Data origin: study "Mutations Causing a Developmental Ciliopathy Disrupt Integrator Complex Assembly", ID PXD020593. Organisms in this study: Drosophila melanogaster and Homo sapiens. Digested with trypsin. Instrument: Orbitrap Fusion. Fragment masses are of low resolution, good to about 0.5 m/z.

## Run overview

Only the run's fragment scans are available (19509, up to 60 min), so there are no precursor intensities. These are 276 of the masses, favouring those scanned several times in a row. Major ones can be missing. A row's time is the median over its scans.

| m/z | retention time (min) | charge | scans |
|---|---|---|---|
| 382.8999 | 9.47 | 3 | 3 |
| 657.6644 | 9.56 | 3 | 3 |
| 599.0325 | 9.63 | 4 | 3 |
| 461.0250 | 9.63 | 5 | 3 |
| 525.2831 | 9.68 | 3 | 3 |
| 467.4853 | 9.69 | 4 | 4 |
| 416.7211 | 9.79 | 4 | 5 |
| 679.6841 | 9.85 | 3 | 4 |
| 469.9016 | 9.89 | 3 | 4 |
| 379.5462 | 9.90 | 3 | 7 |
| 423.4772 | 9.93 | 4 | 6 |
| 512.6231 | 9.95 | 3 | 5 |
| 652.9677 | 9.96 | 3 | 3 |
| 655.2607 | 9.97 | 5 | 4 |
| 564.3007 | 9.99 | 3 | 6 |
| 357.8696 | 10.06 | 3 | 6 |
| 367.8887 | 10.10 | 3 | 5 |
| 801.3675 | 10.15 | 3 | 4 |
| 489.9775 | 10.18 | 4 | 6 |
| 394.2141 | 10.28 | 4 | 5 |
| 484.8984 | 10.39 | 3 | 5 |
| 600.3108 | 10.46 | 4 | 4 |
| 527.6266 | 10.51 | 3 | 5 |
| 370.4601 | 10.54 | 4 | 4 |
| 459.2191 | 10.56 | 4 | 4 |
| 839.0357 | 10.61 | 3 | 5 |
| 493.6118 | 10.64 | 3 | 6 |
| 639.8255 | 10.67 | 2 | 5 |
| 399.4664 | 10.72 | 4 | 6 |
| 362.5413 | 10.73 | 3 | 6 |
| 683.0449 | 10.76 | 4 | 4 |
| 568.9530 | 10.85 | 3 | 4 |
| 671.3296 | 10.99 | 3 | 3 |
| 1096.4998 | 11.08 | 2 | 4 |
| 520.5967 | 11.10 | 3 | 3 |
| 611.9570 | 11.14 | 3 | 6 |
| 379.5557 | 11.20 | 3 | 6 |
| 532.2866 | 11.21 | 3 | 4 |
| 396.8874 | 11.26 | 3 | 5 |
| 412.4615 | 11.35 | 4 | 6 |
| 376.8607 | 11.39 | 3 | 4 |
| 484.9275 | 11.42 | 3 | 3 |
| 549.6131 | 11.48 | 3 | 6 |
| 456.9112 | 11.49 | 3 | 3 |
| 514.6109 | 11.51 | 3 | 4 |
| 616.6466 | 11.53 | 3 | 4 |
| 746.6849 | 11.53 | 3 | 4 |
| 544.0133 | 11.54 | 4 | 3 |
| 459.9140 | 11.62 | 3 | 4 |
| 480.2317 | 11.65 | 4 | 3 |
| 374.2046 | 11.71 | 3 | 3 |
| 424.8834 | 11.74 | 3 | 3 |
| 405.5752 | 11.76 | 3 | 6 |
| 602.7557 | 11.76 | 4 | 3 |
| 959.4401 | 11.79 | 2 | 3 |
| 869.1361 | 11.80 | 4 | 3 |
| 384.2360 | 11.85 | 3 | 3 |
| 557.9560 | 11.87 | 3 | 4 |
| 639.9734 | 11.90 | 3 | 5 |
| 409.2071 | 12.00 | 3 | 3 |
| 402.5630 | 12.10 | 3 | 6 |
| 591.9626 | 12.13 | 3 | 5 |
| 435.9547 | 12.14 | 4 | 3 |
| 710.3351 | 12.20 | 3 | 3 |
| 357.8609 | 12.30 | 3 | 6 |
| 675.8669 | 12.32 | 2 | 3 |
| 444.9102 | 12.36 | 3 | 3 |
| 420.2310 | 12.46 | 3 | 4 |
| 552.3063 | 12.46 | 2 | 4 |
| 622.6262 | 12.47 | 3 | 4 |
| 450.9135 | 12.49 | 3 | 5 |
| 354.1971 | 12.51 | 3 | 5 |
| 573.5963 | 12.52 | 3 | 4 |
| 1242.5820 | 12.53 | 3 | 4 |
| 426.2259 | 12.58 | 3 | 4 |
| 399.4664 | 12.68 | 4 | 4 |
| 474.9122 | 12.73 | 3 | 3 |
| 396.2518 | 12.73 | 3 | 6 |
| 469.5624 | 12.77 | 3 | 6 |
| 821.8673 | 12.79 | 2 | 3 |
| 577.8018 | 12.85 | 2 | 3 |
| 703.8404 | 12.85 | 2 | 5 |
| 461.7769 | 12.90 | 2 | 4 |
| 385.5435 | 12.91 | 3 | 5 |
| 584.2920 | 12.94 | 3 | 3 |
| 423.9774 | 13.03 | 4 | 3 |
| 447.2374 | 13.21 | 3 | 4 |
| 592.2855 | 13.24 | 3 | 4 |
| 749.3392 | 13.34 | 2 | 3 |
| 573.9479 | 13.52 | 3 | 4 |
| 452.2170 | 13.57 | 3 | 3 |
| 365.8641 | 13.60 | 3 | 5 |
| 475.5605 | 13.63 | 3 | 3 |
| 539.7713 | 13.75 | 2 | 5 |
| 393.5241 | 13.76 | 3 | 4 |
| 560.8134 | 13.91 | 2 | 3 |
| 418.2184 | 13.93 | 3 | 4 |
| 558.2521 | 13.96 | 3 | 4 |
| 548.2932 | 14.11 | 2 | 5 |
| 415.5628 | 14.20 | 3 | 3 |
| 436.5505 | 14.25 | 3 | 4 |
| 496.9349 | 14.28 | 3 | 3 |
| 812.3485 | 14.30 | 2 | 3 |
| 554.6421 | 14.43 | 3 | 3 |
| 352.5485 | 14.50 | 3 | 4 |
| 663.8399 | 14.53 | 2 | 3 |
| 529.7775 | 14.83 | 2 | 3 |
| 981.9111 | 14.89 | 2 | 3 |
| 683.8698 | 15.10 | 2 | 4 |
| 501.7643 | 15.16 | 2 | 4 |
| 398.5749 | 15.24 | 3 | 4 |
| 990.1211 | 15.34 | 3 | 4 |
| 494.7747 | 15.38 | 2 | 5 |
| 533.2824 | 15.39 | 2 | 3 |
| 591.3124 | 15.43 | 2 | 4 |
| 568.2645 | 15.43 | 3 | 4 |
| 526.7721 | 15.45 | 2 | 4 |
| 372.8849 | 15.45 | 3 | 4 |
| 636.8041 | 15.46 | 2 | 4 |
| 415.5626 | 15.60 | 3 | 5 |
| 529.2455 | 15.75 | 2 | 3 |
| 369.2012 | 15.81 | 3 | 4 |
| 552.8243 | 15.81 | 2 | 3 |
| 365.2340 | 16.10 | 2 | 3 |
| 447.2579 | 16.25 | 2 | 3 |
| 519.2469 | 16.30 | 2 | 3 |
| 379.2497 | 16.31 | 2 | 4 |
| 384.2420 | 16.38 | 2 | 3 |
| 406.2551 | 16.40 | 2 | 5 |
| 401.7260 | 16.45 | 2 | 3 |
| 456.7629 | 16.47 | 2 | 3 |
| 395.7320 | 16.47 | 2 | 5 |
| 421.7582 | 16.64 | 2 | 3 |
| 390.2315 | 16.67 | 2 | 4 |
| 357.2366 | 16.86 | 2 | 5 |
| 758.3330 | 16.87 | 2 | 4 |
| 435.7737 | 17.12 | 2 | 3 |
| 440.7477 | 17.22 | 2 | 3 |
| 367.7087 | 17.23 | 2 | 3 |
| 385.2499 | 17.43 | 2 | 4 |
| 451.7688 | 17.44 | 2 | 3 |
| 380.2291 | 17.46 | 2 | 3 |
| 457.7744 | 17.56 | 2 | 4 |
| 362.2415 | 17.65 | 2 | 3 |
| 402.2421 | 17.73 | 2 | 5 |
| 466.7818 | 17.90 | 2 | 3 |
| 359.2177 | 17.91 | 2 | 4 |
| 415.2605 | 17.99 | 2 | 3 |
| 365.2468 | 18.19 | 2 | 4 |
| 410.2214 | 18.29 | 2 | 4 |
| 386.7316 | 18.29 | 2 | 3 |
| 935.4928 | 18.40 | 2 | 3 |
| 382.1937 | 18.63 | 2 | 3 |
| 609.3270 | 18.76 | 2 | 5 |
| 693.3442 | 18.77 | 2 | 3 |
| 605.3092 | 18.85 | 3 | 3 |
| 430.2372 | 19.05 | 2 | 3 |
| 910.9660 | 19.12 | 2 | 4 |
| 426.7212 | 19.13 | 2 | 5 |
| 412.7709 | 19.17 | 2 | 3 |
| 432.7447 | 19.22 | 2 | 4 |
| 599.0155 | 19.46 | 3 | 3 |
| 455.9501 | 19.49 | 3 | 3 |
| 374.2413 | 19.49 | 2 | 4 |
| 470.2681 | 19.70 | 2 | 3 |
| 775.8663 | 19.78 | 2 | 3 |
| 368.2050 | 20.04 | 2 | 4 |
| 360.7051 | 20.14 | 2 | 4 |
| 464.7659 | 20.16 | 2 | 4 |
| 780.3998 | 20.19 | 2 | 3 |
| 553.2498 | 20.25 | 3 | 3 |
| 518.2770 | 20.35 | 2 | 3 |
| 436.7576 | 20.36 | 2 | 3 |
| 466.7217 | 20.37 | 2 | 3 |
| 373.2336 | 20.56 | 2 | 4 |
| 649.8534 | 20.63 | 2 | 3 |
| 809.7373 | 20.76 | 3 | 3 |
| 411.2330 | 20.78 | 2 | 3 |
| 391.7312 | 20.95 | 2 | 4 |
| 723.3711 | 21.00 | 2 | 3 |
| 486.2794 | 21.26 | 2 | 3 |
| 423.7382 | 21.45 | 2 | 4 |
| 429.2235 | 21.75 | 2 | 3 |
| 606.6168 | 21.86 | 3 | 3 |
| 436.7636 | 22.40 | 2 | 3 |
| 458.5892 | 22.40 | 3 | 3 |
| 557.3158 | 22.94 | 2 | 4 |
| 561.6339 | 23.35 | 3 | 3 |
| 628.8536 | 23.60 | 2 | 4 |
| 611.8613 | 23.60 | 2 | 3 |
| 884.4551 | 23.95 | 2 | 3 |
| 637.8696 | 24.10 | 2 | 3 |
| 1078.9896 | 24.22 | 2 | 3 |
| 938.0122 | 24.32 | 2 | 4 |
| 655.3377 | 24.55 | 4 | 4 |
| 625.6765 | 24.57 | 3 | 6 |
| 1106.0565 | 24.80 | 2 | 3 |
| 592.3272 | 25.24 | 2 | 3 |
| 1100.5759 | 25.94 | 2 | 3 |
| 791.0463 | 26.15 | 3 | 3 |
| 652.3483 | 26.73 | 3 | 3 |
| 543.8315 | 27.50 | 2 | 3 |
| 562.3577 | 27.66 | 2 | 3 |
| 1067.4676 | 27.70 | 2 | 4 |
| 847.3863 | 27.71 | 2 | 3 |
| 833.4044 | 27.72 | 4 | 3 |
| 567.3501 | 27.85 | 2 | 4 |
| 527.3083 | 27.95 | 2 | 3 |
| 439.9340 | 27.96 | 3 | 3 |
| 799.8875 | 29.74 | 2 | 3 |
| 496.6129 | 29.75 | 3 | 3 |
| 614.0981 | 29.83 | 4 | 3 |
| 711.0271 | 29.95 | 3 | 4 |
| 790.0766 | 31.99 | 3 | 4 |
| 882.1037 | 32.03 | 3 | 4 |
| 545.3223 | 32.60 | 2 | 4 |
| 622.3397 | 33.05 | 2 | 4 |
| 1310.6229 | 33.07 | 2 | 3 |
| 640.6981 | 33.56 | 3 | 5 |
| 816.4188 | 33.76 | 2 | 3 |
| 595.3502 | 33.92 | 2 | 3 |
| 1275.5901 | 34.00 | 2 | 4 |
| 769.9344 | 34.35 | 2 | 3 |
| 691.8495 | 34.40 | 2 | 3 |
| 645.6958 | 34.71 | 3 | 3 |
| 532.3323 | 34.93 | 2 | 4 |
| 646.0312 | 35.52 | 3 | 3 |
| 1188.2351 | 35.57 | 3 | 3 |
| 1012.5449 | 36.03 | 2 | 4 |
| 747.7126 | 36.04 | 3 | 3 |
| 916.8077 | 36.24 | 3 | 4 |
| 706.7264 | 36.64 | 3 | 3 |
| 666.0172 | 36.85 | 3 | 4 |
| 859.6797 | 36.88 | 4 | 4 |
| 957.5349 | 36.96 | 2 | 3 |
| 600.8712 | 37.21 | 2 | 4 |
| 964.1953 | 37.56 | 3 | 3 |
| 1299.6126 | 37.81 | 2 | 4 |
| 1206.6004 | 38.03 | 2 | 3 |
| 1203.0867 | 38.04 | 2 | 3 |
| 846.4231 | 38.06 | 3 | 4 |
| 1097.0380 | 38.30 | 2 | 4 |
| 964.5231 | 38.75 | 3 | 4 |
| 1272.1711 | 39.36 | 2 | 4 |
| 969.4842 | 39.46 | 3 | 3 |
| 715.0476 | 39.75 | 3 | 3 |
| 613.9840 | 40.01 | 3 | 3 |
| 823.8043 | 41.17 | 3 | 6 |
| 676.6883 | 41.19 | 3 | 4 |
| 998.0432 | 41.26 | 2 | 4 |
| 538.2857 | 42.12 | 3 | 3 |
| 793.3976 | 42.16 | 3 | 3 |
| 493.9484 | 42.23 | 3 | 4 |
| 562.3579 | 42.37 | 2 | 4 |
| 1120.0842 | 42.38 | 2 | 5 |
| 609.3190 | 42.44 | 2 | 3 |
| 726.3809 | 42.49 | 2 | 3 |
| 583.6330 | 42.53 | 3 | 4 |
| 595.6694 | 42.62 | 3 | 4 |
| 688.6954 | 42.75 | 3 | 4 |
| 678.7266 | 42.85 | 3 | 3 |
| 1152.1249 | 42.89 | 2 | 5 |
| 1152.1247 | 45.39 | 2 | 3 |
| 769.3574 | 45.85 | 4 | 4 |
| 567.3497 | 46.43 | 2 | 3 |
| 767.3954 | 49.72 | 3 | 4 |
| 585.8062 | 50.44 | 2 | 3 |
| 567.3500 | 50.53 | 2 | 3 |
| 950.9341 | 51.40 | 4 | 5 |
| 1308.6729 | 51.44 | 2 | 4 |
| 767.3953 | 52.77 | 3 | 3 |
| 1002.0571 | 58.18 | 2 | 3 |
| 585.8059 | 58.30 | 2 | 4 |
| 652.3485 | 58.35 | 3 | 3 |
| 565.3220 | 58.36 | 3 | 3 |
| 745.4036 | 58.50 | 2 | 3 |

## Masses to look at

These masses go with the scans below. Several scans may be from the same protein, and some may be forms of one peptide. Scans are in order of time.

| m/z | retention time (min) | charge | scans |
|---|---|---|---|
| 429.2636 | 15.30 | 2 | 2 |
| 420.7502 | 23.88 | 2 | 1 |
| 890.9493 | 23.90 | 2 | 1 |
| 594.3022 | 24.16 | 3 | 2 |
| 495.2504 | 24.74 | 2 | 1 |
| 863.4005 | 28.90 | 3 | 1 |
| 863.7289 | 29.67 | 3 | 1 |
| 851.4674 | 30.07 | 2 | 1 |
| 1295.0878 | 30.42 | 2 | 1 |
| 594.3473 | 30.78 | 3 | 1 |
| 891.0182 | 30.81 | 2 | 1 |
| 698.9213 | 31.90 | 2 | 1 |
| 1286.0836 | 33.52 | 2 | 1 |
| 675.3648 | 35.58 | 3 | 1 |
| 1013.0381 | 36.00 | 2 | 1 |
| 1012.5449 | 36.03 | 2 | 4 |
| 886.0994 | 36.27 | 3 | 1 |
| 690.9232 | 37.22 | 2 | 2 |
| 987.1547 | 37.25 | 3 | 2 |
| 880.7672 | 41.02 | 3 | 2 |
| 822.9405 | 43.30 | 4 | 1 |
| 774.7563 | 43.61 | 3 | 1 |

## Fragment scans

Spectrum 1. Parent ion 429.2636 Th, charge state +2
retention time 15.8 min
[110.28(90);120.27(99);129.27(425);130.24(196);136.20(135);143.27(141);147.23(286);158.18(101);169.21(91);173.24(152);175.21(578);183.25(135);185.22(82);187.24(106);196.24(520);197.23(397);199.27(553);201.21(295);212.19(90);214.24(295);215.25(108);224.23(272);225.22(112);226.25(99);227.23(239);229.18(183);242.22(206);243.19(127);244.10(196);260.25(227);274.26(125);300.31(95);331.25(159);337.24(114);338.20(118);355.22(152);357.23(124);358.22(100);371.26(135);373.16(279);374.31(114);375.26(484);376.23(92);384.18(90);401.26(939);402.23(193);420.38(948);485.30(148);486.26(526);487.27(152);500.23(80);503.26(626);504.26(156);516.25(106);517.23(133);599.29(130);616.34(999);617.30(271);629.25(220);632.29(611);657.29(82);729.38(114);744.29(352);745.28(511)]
Top hit: QLLQTVR (prob. 99%)
Peak annotations:
175.21	y1
274.26	y2
375.26	y3
503.26	y4
616.34	y5
729.38	y6
242.22	b2
355.22	b3
224.23	b2-H2O
337.24	b3-H2O
338.20	b3-NH3
214.24	a2
420.38	prec-H2O(2+)
376.23	y3 M+1
504.26	y4 M+1
617.30	y5 M+1

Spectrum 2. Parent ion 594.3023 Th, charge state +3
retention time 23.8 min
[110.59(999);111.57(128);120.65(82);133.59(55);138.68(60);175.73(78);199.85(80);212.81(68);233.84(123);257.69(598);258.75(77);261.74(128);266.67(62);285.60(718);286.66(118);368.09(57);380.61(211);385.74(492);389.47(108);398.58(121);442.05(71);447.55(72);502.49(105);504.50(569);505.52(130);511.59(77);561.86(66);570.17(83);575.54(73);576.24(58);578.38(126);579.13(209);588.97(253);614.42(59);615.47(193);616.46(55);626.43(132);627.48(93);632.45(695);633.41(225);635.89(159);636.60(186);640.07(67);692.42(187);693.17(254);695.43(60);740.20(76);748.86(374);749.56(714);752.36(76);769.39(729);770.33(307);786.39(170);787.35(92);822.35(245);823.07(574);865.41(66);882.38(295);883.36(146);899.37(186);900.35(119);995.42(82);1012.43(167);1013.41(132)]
Top hit: HFLIDC[Carbamidomethyl]LLHQGGQSR (prob. 99%)
Peak annotations:
504.50	y5
632.45	y6
769.39	y7
882.38	y8
995.42	y9
578.38	y10(2+)
635.89	y11(2+)
692.42	y12(2+)
748.86	y13(2+)
822.35	y14(2+)
199.85	b3(2+)
626.43	b5
786.39	b6
899.37	b7
1012.43	b8
575.54	b9(2+)
614.42	y6-H2O
865.41	y8-NH3
505.52	y5 M+1
633.41	y6 M+1
770.33	y7 M+1
787.35	b6 M+1
883.36	y8 M+1
900.35	b7 M+1
1013.41	b8 M+1

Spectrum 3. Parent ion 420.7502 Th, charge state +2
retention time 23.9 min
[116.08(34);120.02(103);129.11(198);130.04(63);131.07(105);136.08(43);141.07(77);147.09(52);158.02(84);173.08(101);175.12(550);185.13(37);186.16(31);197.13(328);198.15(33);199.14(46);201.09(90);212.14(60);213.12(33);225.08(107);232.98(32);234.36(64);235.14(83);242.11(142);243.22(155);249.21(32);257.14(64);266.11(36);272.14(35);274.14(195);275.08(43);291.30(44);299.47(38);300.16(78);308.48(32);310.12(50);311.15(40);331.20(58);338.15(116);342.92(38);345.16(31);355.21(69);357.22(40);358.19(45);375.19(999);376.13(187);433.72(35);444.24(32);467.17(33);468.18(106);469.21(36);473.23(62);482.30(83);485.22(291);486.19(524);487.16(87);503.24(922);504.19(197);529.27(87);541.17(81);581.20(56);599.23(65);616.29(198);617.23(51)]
Against scan 1, the neutral mass is about 17.03 Da lighter. Recurring here: scan 1's y1, y2, y3, y4 and y5. Shifted by that mass: that scan's b2 to 225.08, b3 to 338.15.
Top hit: [Gln->pyro-Glu]-QLLQTVR (prob. 99%)
Peak annotations:
175.12	y1
274.14	y2
375.19	y3
503.24	y4
616.29	y5
225.08	b2
338.15	b3
158.02	y1-NH3
257.14	y2-NH3
357.22	y3-H2O
358.19	y3-NH3
485.22	y4-H2O
486.19	y4-NH3
197.13	a2
310.12	a3
376.13	y3 M+1
487.16	y4-NH3 M+1
504.19	y4 M+1
617.23	y5 M+1

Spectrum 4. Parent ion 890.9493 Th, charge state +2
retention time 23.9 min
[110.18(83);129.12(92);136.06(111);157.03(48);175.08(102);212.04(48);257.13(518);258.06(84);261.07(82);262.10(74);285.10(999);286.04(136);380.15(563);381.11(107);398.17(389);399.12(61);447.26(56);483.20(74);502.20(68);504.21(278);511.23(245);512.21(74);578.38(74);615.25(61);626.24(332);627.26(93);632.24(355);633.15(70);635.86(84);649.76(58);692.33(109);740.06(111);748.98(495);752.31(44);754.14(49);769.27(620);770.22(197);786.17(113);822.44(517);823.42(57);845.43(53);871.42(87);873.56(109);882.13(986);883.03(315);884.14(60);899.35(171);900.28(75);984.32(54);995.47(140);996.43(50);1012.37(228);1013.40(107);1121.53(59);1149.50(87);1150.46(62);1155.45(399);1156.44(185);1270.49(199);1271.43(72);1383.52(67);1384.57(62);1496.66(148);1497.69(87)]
Same neutral mass as scan 2, in a different charge state and at about the same time. Shared peaks include scan 2's y6, y7, y9, y10(2+), y11(2+), y12(2+), y13(2+) and y14(2+).
Top hit: HFLIDC[Carbamidomethyl]LLHQGGQSR (prob. 99%)
Peak annotations:
175.08	y1
262.10	y2
447.26	y4
504.21	y5
632.24	y6
769.27	y7
995.47	y9
1155.45	y10
578.38	y10(2+)
1270.49	y11
635.86	y11(2+)
1383.52	y12
692.33	y12(2+)
1496.66	y13
748.98	y13(2+)
822.44	y14(2+)
285.10	b2
398.17	b3
511.23	b4
626.24	b5
786.17	b6
899.35	b7
1012.37	b8
1149.50	b9
157.03	y1-H2O
615.25	y6-NH3
752.31	y7-NH3
380.15	b3-H2O
257.13	a2
483.20	a4
1121.53	a9
882.13	prec-H2O(2+)
381.11	b3-H2O M+1
399.12	b3 M+1
512.21	b4 M+1
627.26	b5 M+1
633.15	y6 M+1
770.22	y7 M+1
900.28	b7 M+1
996.43	y9 M+1
1013.40	b8 M+1
1150.46	b9 M+1
1156.44	y10 M+1
1271.43	y11 M+1
1384.57	y12 M+1
1497.69	y13 M+1

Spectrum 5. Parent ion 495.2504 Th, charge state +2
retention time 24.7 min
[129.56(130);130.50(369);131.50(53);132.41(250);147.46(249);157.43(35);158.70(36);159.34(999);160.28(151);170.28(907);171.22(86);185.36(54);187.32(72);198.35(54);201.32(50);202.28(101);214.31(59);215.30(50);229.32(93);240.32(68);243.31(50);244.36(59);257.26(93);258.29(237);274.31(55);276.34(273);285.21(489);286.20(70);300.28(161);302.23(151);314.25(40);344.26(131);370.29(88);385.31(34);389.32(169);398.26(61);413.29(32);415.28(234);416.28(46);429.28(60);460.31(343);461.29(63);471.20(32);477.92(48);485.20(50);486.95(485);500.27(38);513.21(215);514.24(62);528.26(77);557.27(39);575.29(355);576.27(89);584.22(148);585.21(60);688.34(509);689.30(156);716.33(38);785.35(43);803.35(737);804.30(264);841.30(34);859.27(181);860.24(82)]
Top hit: WDLDALEK (prob. 99%)
Peak annotations:
276.34	y2
389.32	y3
460.31	y4
575.29	y5
688.34	y6
803.35	y7
302.23	b2
415.28	b3
258.29	y2-H2O
557.27	y5-H2O
274.31	a2
416.28	b3 M+1
461.29	y4 M+1
576.27	y5 M+1
689.30	y6 M+1
804.30	y7 M+1

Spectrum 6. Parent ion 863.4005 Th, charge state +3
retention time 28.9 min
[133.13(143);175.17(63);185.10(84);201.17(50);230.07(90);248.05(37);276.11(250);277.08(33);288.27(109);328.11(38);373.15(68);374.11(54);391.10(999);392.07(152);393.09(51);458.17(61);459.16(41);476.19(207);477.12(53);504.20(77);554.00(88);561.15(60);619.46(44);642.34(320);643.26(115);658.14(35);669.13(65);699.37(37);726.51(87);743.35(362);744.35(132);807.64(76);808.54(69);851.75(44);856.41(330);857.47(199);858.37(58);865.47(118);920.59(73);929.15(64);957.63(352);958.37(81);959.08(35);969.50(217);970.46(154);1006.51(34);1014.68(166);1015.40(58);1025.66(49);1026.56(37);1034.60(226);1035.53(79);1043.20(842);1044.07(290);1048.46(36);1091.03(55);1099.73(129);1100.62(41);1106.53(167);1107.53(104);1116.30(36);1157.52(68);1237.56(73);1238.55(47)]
Top hit: C[Carbamidomethyl]DDIGNGQNYDVMHLITPQELR (prob. 99%)
Peak annotations:
175.17	y1
288.27	y2
642.34	y5
743.35	y6
856.41	y7
969.50	y8
1106.53	y9
554.00	y9(2+)
1237.56	y10
619.46	y10(2+)
669.13	y11(2+)
726.51	y12(2+)
929.15	y15(2+)
957.63	y16(2+)
1014.68	y17(2+)
1043.20	y18(2+)
1099.73	y19(2+)
1157.52	y20(2+)
276.11	b2
391.10	b3
504.20	b4
561.15	b5
658.14	b6-NH3
133.13	a1
248.05	a2
476.19	a4
392.07	b3 M+1
643.26	y5 M+1
744.35	y6 M+1
857.47	y7 M+1
970.46	y8 M+1
1107.53	y9 M+1
1238.55	y10 M+1

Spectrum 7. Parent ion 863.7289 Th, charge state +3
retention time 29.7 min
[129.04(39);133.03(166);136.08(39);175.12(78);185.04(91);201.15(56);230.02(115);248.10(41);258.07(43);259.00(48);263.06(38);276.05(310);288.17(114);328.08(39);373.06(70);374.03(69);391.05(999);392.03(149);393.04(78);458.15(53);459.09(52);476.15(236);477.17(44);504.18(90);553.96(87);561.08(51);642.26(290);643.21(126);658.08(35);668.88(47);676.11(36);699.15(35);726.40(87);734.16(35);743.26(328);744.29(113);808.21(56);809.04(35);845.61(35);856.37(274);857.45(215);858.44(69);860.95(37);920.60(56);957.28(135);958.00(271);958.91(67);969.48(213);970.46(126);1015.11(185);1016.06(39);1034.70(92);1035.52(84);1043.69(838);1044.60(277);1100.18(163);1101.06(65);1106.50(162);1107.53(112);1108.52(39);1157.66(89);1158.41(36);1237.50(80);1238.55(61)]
Compared with scan 6, the neutral mass is about 0.99 Da heavier. Recurring here: that scan's y9(2+), y10, y11(2+), y12(2+), y17(2+), y18(2+), y19(2+) and y20(2+).
Top hit: C[Carbamidomethyl]DDIGN[Deamidated]GQNYDVMHLITPQELR (prob. 85%); or C[Carbamidomethyl]DDIGNGQN[Deamidated]YDVMHLITPQELR (prob. 10%)
The doubt is over which residue is modified.
Peak annotations (first sequence):
175.12	y1
288.17	y2
642.26	y5
743.26	y6
856.37	y7
969.48	y8
1106.50	y9
553.96	y9(2+)
1237.50	y10
668.88	y11(2+)
726.40	y12(2+)
1015.11	y17(2+)
1043.69	y18(2+)
1100.18	y19(2+)
1157.66	y20(2+)
276.05	b2
391.05	b3
504.18	b4
561.08	b5
676.11	b6
373.06	b3-H2O
658.08	b6-H2O
133.03	a1
476.15	a4
957.28	b9-H2O or y16(2+)
136.08	imm(Y)
392.03	b3 M+1
643.21	y5 M+1
744.29	y6 M+1
970.46	y8 M+1
1107.53	y9 M+1
1238.55	y10 M+1

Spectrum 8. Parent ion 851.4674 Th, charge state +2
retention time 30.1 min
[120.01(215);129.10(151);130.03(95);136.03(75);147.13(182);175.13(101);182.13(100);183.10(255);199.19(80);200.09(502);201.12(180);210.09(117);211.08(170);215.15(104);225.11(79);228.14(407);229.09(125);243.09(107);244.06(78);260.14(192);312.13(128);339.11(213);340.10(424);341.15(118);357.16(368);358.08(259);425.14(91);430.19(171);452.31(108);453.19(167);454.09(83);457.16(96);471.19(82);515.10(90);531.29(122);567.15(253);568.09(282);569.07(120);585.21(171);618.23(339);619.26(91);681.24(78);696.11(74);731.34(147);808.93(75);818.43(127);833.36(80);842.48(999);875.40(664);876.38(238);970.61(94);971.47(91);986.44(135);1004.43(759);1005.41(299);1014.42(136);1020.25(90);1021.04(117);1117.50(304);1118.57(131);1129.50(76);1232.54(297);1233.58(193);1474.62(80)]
Top hit: QVELDIEGSISTGILK (prob. 99%)
Peak annotations:
147.13	y1
260.14	y2
430.19	y4
531.29	y5
618.23	y6
731.34	y7
818.43	y8
875.40	y9
1004.43	y10
1117.50	y11
1232.54	y12
1474.62	y14
228.14	b2
357.16	b3
585.21	b5
129.10	y1-H2O
243.09	y2-NH3
986.44	y10-H2O
210.09	b2-H2O
211.08	b2-NH3
339.11	b3-H2O
340.10	b3-NH3
453.19	b4-NH3
567.15	b5-H2O
568.09	b5-NH3
681.24	b6-NH3
200.09	a2
842.48	prec-H2O(2+)
569.07	b5-NH3 M+1
619.26	y6 M+1
876.38	y9 M+1
1005.41	y10 M+1
1118.57	y11 M+1
1233.58	y12 M+1

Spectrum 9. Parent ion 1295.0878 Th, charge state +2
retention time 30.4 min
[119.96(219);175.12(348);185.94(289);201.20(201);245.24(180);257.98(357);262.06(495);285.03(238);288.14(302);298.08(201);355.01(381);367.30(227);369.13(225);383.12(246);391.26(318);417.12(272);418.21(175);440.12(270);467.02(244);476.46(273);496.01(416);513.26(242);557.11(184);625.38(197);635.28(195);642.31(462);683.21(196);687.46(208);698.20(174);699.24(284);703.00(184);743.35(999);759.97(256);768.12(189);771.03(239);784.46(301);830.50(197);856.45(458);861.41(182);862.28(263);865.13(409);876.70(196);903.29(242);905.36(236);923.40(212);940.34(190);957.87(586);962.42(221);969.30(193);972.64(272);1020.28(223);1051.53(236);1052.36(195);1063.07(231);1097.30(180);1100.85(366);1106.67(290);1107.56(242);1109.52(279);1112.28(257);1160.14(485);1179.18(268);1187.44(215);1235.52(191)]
The same neutral mass as scan 7, at another charge. Shared peaks include that scan's y1, y2, y5, y6, y7 and y9.
Top hit: C[Carbamidomethyl]DDIGN[Deamidated]GQNYDVMHLITPQELR (prob. 75%); or C[Carbamidomethyl]DDIGNGQ[Deamidated]NYDVMHLITPQELR (prob. 10%)
The doubt is over which residue is modified.
Peak annotations (first sequence):
175.12	y1
288.14	y2
417.12	y3
642.31	y5
743.35	y6
856.45	y7
1106.67	y9
865.13	y14(2+)
957.87	y16(2+)
861.41	b8
257.98	b2-H2O
1107.56	y9 M+1

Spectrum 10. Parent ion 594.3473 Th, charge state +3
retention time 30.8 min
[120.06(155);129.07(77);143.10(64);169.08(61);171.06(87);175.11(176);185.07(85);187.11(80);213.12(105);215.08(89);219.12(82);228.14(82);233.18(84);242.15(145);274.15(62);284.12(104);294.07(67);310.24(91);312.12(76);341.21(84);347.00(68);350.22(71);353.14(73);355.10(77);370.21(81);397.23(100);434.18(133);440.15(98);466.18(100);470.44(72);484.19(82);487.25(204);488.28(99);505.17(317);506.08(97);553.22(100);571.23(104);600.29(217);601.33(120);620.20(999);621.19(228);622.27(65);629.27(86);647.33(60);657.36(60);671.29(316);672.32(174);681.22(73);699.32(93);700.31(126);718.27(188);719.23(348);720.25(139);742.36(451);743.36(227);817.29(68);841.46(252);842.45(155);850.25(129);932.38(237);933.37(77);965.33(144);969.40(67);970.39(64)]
Top hit: ETVQLQLQVAALNVVR (prob. 99%)
Peak annotations:
175.11	y1
274.15	y2
187.11	y3(2+)
487.25	y4
600.29	y5
671.29	y6
742.36	y7
841.46	y8
969.40	y9
571.23	b5
699.32	b6
355.10	y3-H2O
213.12	b2-H2O
312.12	b3-H2O
440.15	b4-H2O
553.22	b5-H2O
681.22	b6-H2O
672.32	y6 M+1
743.36	y7 M+1
842.45	y8 M+1

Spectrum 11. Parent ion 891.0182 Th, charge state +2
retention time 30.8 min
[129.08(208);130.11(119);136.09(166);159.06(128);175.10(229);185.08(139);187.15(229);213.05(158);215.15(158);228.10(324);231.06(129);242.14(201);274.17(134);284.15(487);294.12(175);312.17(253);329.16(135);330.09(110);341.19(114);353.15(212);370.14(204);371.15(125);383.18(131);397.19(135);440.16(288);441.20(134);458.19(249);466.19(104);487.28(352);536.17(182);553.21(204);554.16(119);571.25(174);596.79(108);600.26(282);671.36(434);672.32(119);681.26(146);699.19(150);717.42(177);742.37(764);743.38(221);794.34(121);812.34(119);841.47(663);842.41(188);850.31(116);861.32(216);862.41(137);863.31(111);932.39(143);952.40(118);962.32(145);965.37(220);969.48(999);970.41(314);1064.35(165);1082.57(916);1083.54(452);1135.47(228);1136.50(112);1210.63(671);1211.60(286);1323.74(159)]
The same neutral mass as scan 10, at another charge and at about the same time. Recurring here: scan 10's y1, y2, y4, y5, y6, y7, y8 and y9.
Top hit: ETVQLQLQVAALNVVR (prob. 99%)
Peak annotations:
175.10	y1
274.17	y2
487.28	y4
600.26	y5
671.36	y6
742.37	y7
841.47	y8
969.48	y9
1082.57	y10
1210.63	y11
1323.74	y12
231.06	b2
330.09	b3
458.19	b4
571.25	b5
699.19	b6
812.34	b7
213.05	b2-H2O
312.17	b3-H2O
440.16	b4-H2O
553.21	b5-H2O
681.26	b6-H2O
794.34	b7-H2O
672.32	y6 M+1
743.38	y7 M+1
842.41	y8 M+1
970.41	y9 M+1
1083.54	y10 M+1
1211.60	y11 M+1

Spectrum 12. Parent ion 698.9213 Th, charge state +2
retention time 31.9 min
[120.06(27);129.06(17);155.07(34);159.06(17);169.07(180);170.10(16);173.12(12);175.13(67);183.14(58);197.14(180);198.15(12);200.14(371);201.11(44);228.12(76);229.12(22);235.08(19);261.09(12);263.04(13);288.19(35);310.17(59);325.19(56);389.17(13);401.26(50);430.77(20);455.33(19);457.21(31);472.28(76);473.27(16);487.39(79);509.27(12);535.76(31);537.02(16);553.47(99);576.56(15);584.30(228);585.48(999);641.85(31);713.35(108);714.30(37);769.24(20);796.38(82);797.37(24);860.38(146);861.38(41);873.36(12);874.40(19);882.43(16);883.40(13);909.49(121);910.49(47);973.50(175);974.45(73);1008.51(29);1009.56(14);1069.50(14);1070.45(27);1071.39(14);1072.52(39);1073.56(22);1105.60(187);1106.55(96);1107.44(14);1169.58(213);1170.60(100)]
Top hit: NLPVIM[Oxidation]QLALLR (prob. 99%)
Peak annotations:
175.13	y1
288.19	y2
401.26	y3
472.28	y4
713.35	y6
860.38	y7
430.77	y7(2+)
973.50	y8
487.39	y8(2+)
1072.52	y9
1169.58	y10
641.85	y11(2+)
228.12	b2
325.19	b3
200.14	a2
585.48	y5 or y10(2+)
473.27	y4 M+1
714.30	y6 M+1
861.38	y7 M+1
974.45	y8 M+1
1073.56	y9 M+1
1170.60	y10 M+1

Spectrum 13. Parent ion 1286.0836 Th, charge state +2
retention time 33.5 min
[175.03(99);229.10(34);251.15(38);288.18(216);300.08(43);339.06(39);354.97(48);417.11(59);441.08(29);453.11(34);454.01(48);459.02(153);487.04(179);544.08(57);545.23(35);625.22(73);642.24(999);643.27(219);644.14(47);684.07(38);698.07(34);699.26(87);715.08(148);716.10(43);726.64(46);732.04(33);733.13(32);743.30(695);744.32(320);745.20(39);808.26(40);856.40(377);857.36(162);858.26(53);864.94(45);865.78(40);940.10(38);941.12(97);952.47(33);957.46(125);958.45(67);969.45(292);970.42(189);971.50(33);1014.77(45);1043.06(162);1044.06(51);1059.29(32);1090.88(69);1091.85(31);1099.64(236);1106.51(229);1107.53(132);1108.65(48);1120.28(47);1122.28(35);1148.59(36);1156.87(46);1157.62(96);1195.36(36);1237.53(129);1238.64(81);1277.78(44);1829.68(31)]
Against scan 6, the neutral mass is about 17.03 Da lighter. Shared peaks include that scan's y6, y7, y8, y9, y10, y16(2+), y18(2+) and y19(2+). Moved by the same mass: scan 6's b4 to 487.04, b5 to 544.08.
Top hit: C[Pyro-carbamidomethyl]DDIGNGQNYDVMHLITPQELR (prob. 70%)
Peak annotations:
175.03	y1
288.18	y2
417.11	y3
545.23	y4
642.24	y5
743.30	y6
856.40	y7
969.45	y8
1106.51	y9
1237.53	y10
864.94	y14(2+)
957.46	y16(2+)
1043.06	y18(2+)
1099.64	y19(2+)
487.04	b4
544.08	b5
715.08	b7
1120.28	b10
625.22	y5-NH3
952.47	y8-NH3
698.07	b7-NH3
940.10	b9-NH3
459.02	a4
643.27	y5 M+1
716.10	b7 M+1
744.32	y6 M+1
857.36	y7 M+1
970.42	y8 M+1
1107.53	y9 M+1
1238.64	y10 M+1

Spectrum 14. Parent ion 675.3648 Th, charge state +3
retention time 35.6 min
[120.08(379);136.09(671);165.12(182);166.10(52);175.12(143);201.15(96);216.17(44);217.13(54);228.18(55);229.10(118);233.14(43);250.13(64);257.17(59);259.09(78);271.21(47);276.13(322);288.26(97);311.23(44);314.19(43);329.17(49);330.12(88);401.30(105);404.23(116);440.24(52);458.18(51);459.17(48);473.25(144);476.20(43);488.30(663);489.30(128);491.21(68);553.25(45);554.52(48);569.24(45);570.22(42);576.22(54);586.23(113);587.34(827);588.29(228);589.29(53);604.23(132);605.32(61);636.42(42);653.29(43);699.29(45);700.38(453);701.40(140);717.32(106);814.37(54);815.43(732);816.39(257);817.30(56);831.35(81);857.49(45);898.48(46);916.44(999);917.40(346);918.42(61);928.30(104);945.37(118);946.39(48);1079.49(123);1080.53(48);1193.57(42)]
Top hit: FQQSLLNNYTDIVSILR (prob. 99%)
Peak annotations:
175.12	y1
288.26	y2
401.30	y3
201.15	y3(2+)
488.30	y4
587.34	y5
700.38	y6
815.43	y7
916.44	y8
1079.49	y9
1193.57	y10
276.13	b2
404.23	b3
491.21	b4
604.23	b5
717.32	b6
831.35	b7
945.37	b8
473.25	b8(2+)
271.21	y2-NH3
569.24	y5-H2O
898.48	y8-H2O
259.09	b2-NH3
586.23	b5-H2O
699.29	b6-H2O
814.37	b7-NH3
576.22	a5
120.08	imm(F)
136.09	imm(Y)
489.30	y4 M+1
588.29	y5 M+1
701.40	y6 M+1
816.39	y7 M+1
917.40	y8 M+1
946.39	b8 M+1
1080.53	y9 M+1

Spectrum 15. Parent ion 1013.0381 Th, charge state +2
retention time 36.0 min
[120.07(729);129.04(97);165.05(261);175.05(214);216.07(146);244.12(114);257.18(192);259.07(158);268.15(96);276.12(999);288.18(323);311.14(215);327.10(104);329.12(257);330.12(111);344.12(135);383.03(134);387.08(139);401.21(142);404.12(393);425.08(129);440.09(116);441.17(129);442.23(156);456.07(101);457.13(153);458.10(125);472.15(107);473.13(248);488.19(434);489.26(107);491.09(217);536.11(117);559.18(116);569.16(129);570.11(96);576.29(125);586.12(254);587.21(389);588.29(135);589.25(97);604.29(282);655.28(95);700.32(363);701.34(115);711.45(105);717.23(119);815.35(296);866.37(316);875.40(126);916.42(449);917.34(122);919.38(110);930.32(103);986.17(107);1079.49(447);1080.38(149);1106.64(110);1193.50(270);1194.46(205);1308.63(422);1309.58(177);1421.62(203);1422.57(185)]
Against scan 14, this peptide measures about 0.99 Da heavier. The peaks in common include scan 14's y2, y3, y4, y5, y6, y7, y8 and y9.
Top hit: FQQSLLNN[Deamidated]YTDIVSILR (prob. 65%); or FQQSLLN[Deamidated]NYTDIVSILR (prob. 35%)
The doubt is over which residue is modified.
Peak annotations (first sequence):
175.05	y1
288.18	y2
401.21	y3
488.19	y4
587.21	y5
700.32	y6
815.35	y7
916.42	y8
1079.49	y9
1308.63	y11
1421.62	y12
711.45	y12(2+)
875.40	y15(2+)
276.12	b2
404.12	b3
491.09	b4
604.29	b5
717.23	b6
866.37	y15-H2O(2+)
259.07	b2-NH3
387.08	b3-NH3
473.13	b4-H2O
586.12	b5-H2O
1193.50	b10-NH3
576.29	a5
489.26	y4 M+1
588.29	y5 M+1
701.34	y6 M+1
917.34	y8 M+1
1080.38	y9 M+1
1309.58	y11 M+1
1422.57	y12 M+1

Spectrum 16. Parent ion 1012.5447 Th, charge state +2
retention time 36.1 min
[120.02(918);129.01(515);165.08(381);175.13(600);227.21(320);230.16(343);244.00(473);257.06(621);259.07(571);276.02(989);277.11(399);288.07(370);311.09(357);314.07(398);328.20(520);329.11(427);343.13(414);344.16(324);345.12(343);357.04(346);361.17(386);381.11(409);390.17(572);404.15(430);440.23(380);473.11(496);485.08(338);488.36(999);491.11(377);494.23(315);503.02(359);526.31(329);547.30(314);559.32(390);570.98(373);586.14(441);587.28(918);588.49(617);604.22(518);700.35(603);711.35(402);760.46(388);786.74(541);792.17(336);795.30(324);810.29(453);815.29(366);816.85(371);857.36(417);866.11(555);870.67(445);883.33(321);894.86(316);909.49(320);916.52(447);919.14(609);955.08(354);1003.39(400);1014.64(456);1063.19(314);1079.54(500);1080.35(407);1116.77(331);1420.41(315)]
The same neutral mass as scan 14, at another charge. Recurring here: scan 14's y1, y2, y4, y5, y6, y7, y8 and y9.
Top hit: FQQSLLNNYTDIVSILR (prob. 99%)
Peak annotations:
175.13	y1
288.07	y2
488.36	y4
587.28	y5
700.35	y6
815.29	y7
916.52	y8
1079.54	y9
276.02	b2
404.15	b3
491.11	b4
604.22	b5
259.07	b2-NH3
473.11	b4-H2O
1003.39	prec-H2O(2+)
1080.35	y9 M+1

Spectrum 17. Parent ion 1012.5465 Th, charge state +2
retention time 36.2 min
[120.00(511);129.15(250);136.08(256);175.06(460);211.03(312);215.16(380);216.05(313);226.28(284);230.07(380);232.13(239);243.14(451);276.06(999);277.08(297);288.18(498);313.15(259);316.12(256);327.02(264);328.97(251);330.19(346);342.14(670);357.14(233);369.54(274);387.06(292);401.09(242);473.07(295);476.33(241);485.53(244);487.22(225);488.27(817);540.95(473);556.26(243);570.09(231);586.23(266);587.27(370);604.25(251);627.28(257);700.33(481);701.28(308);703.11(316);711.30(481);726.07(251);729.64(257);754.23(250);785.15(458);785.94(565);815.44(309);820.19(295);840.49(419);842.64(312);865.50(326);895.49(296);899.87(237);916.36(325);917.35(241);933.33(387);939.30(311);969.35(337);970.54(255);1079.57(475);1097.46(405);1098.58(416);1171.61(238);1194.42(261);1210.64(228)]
The same precursor as scan 16 and at about the same time. Shared peaks include that scan's b2, b5, y1, y2, y4, y7, y8 and y9.
Top hit: FQQSLLNNYTDIVSILR (prob. 99%)
Peak annotations:
175.06	y1
288.18	y2
401.09	y3
488.27	y4
815.44	y7
916.36	y8
1079.57	y9
711.30	y12(2+)
939.30	y16(2+)
276.06	b2
604.25	b5
387.06	b3-NH3
473.07	b4-H2O
586.23	b5-H2O
587.27	y5 or b5-NH3
700.33	y6 or b6-NH3
136.08	imm(Y)
917.35	y8 M+1

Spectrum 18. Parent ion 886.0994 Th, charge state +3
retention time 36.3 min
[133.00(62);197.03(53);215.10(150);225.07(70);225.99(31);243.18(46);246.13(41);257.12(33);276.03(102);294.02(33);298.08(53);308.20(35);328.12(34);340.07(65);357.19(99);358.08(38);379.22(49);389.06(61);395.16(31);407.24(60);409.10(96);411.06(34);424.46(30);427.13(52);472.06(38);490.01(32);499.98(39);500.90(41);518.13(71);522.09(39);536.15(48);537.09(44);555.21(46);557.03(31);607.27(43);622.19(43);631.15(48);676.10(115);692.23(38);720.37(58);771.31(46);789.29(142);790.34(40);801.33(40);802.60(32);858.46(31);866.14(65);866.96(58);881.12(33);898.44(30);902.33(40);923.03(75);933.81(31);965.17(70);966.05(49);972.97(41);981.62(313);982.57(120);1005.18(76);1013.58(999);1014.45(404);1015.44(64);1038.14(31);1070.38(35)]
Top hit: ELDC[Carbamidomethyl]LPPLVEALQEM[Oxidation]LPHC[Carbamidomethyl]TFK (prob. 99%)
Peak annotations:
555.21	y4
692.23	y5
789.29	y6
902.33	y7
965.17	y16(2+)
1013.58	y17(2+)
243.18	b2
518.13	b4
631.15	b5
276.03	y2-H2O
215.10	a2
676.10	b12(2+) or y17(3+)
790.34	y6 M+1

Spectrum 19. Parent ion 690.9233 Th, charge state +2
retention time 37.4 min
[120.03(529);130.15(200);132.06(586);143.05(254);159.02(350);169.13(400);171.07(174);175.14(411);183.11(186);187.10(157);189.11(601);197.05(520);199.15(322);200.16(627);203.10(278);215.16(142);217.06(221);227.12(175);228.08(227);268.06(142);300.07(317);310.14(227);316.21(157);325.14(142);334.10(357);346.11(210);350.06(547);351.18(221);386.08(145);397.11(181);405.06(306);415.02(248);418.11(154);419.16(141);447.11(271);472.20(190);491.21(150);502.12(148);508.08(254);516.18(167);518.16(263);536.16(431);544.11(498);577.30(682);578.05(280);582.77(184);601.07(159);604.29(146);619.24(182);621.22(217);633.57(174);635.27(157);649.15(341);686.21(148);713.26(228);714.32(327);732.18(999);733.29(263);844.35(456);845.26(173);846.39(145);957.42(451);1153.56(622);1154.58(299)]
Compared with scan 12, the neutral mass is about 16.00 Da lighter. Recurring here: that scan's b2, b3, y1, y4 and y6. Shifted by that mass: that scan's y7 to 844.35, y8 to 957.42, y10 to 1153.56.
Top hit: NLPVIMQLALLR (prob. 99%)
Peak annotations:
175.14	y1
472.20	y4
713.26	y6
844.35	y7
957.42	y8
1153.56	y10
577.30	y10(2+)
228.08	b2
325.14	b3
200.16	a2
845.26	y7 M+1
1154.58	y10 M+1

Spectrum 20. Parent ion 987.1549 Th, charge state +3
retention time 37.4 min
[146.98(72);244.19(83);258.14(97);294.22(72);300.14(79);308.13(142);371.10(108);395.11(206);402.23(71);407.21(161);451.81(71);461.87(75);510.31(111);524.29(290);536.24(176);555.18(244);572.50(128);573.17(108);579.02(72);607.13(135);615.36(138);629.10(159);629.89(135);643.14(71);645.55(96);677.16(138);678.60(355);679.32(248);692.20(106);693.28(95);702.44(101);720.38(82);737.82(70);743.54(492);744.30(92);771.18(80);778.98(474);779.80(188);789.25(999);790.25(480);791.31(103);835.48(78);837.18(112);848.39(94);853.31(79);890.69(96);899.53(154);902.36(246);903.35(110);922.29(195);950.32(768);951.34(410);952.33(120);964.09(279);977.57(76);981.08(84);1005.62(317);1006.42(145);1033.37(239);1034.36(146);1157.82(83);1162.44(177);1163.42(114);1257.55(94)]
Relative to scan 18, this peptide measures about 303.17 Da heavier. Shared peaks include scan 18's y4, y5, y6 and y7.
Top hit: YRELDC[Carbamidomethyl]LPPLVEALQEMLPHC[Carbamidomethyl]TFK (prob. 99%)
Peak annotations:
146.98	y1
294.22	y2
395.11	y3
555.18	y4
692.20	y5
789.25	y6
902.36	y7
451.81	y7(2+)
1033.37	y8
1162.44	y9
737.82	y12(2+)
1005.62	y17(2+)
677.16	b5
837.18	b6
950.32	b7
524.29	b8(2+)
1257.55	b10
678.60	b11(2+)
743.54	b12(2+)
778.98	b13(2+)
835.48	b14(2+)
964.09	b16(2+)
771.18	y6-H2O
702.44	y11(2+) or y18-H2O(3+)
899.53	b15(2+) or y15-H2O(2+)
981.08	prec-H2O(3+)
790.25	y6 M+1
903.35	y7 M+1
951.34	b7 M+1
1034.36	y8 M+1
1163.42	y9 M+1

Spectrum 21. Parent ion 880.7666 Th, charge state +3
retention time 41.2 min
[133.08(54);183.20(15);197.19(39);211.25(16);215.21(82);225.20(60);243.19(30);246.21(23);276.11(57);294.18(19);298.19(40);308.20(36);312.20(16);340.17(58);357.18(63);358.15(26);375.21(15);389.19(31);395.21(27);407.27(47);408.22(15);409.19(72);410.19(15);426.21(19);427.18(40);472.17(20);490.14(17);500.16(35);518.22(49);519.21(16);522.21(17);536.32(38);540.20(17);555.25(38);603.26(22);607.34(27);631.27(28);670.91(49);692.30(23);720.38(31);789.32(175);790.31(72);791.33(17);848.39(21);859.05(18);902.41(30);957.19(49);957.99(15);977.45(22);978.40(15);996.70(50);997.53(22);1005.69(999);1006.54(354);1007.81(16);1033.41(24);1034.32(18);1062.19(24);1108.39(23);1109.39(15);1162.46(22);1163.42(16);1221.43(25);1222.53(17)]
Relative to scan 18, this peptide measures about 16.00 Da lighter. The peaks in common include scan 18's b2, b4, b5, y4, y5, y6 and y7. Moved by the same mass, divided by the ion's charge: that scan's y16(2+) to 957.19, y17(2+) to 1005.69.
Top hit: ELDC[Carbamidomethyl]LPPLVEALQEMLPHC[Carbamidomethyl]TFK (prob. 99%)
Peak annotations:
555.25	y4
692.30	y5
789.32	y6
902.41	y7
1033.41	y8
1162.46	y9
957.19	y16(2+)
1005.69	y17(2+)
1062.19	y18(2+)
243.19	b2
518.22	b4
631.27	b5
276.11	y2-H2O
225.20	b2-H2O
340.17	b3-H2O
500.16	b4-H2O
215.21	a2
519.21	b4 M+1
790.31	y6 M+1
1034.32	y8 M+1
1163.42	y9 M+1

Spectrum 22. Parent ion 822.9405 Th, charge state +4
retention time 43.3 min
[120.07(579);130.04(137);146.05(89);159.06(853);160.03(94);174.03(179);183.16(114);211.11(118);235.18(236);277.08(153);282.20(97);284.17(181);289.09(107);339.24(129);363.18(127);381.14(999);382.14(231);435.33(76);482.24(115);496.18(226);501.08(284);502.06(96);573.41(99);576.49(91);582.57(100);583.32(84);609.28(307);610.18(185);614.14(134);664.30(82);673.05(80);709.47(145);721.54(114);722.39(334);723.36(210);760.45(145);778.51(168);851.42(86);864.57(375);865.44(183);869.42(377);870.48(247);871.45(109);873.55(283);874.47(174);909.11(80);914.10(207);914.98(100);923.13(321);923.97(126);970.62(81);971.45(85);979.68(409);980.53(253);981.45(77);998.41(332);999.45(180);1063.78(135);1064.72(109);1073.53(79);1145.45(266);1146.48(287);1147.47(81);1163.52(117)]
Top hit: [Acetyl]-MDDPLKPKPVPLAAETVLWFEFLLDPHK (prob. 99%)
Peak annotations:
284.17	y2
381.14	y3
496.18	y4
609.28	y5
722.39	y6
869.42	y7
435.33	y7(2+)
998.41	y8
1145.45	y9
174.03	b1
289.09	b2
501.08	b4
614.14	b5
1163.52	b10
873.55	b16(2+)
979.68	b18(2+)
130.04	y1-NH3
363.18	y3-H2O
851.42	y7-H2O
864.57	b16-H2O(2+)
970.62	b18-H2O(2+)
146.05	a1
573.41	y9(2+) or b10-H2O(2+)
914.10	b17-H2O(2+) or y15-H2O(2+)
923.13	b17(2+) or y15(2+)
1063.78	y18(2+) or b19-H2O(2+)
1146.48	b10-NH3 or b20(2+)
120.07	imm(F)
159.06	imm(W)
382.14	y3 M+1
502.06	b4 M+1
870.48	y7 M+1
999.45	y8 M+1

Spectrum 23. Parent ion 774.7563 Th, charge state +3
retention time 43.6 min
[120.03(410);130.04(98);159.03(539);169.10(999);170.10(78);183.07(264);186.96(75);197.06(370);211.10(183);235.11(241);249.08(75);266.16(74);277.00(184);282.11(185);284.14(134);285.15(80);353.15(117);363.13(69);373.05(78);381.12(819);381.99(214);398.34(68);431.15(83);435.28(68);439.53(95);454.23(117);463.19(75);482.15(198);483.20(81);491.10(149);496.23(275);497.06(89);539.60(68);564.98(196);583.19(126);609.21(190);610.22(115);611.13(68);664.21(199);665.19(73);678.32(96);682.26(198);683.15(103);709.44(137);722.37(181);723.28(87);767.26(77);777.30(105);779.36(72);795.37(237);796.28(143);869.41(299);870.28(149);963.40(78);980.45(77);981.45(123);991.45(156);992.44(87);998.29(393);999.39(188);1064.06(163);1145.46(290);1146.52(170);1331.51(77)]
Against scan 22, this peptide measures about 966.49 Da lighter. The peaks in common include that scan's y2, y3, y5, y6, y7, y7(2+), y8 and y9. Moved by the same mass: that scan's b10 to 197.06 (b2 here).
Top hit: PVPLAAETVLWFEFLLDPHK (prob. 99%)
Peak annotations:
284.14	y2
381.12	y3
249.08	y4(2+)
609.21	y5
722.37	y6
869.41	y7
435.28	y7(2+)
998.29	y8
1145.46	y9
1331.51	y10
482.15	y11(3+)
1064.06	y18(2+)
709.44	y18(3+)
197.06	b2
678.32	b7
779.36	b8
991.45	b10
130.04	y1-NH3
363.13	y3-H2O
980.45	y8-H2O
981.45	y8-NH3
169.10	a2
496.23	y4 or b10(2+)
120.03	imm(F)
159.03	imm(W)
381.99	y3 M+1
723.28	y6 M+1
870.28	y7 M+1
992.44	b10 M+1
999.39	y8 M+1
1146.52	y9 M+1

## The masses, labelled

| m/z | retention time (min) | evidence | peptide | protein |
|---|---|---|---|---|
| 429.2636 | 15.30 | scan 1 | QLLQTVR | IntS8 (or a close relative) |
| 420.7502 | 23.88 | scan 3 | [Gln->pyro-Glu]-QLLQTVR | IntS8 (or a close relative) |
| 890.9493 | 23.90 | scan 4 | HFLIDC[Carbamidomethyl]LLHQGGQSR | IntS8 |
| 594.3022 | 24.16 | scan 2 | HFLIDC[Carbamidomethyl]LLHQGGQSR | IntS8 |
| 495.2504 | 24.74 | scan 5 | WDLDALEK | IntS8 |
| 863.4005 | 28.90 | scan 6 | C[Carbamidomethyl]DDIGNGQNYDVMHLITPQELR | IntS8 |
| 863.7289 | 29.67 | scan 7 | C[Carbamidomethyl]DDIGN[Deamidated]GQNYDVMHLITPQELR (site uncertain) | IntS8 |
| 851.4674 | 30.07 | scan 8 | QVELDIEGSISTGILK | IntS8 |
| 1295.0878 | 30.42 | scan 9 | C[Carbamidomethyl]DDIGN[Deamidated]GQNYDVMHLITPQELR (site uncertain) | IntS8 |
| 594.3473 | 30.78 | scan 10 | ETVQLQLQVAALNVVR | IntS8 |
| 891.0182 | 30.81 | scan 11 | ETVQLQLQVAALNVVR | IntS8 |
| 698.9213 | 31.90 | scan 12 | NLPVIM[Oxidation]QLALLR | IntS8 |
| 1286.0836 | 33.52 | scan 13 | C[Pyro-carbamidomethyl]DDIGNGQNYDVMHLITPQELR (uncertain) | IntS8, if the peptide is right |
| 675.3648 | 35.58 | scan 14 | FQQSLLNNYTDIVSILR | IntS8 |
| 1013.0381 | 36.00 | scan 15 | FQQSLLNN[Deamidated]YTDIVSILR (site uncertain) | IntS8 |
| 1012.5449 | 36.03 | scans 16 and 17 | FQQSLLNNYTDIVSILR | IntS8 |
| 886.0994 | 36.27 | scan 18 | ELDC[Carbamidomethyl]LPPLVEALQEM[Oxidation]LPHC[Carbamidomethyl]TFK | IntS8 |
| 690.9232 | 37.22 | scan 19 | NLPVIMQLALLR | IntS8 |
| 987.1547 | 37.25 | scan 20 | YRELDC[Carbamidomethyl]LPPLVEALQEMLPHC[Carbamidomethyl]TFK | IntS8 |
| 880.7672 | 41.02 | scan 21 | ELDC[Carbamidomethyl]LPPLVEALQEMLPHC[Carbamidomethyl]TFK | IntS8 |
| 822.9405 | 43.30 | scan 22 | [Acetyl]-MDDPLKPKPVPLAAETVLWFEFLLDPHK | IntS8 |
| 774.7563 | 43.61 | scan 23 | PVPLAAETVLWFEFLLDPHK | IntS8 |

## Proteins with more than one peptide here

- Scans 1, 2, 3, 4, 5, 6, 7, 8, 9, 10, 11, 12, 14, 15, 16, 17, 18, 19, 20, 21, 22 and 23: 12 peptides of Integrator complex subunit 8 (IntS8, A1ZAK1, Drosophila melanogaster). These scans cover residues 1-28, 136-155, 263-284, 354-370, 385-416, 434-457 and 464-485 of its 1007 residues. 1 of the peptides could also come from a close relative. Scan 13 may belong here too.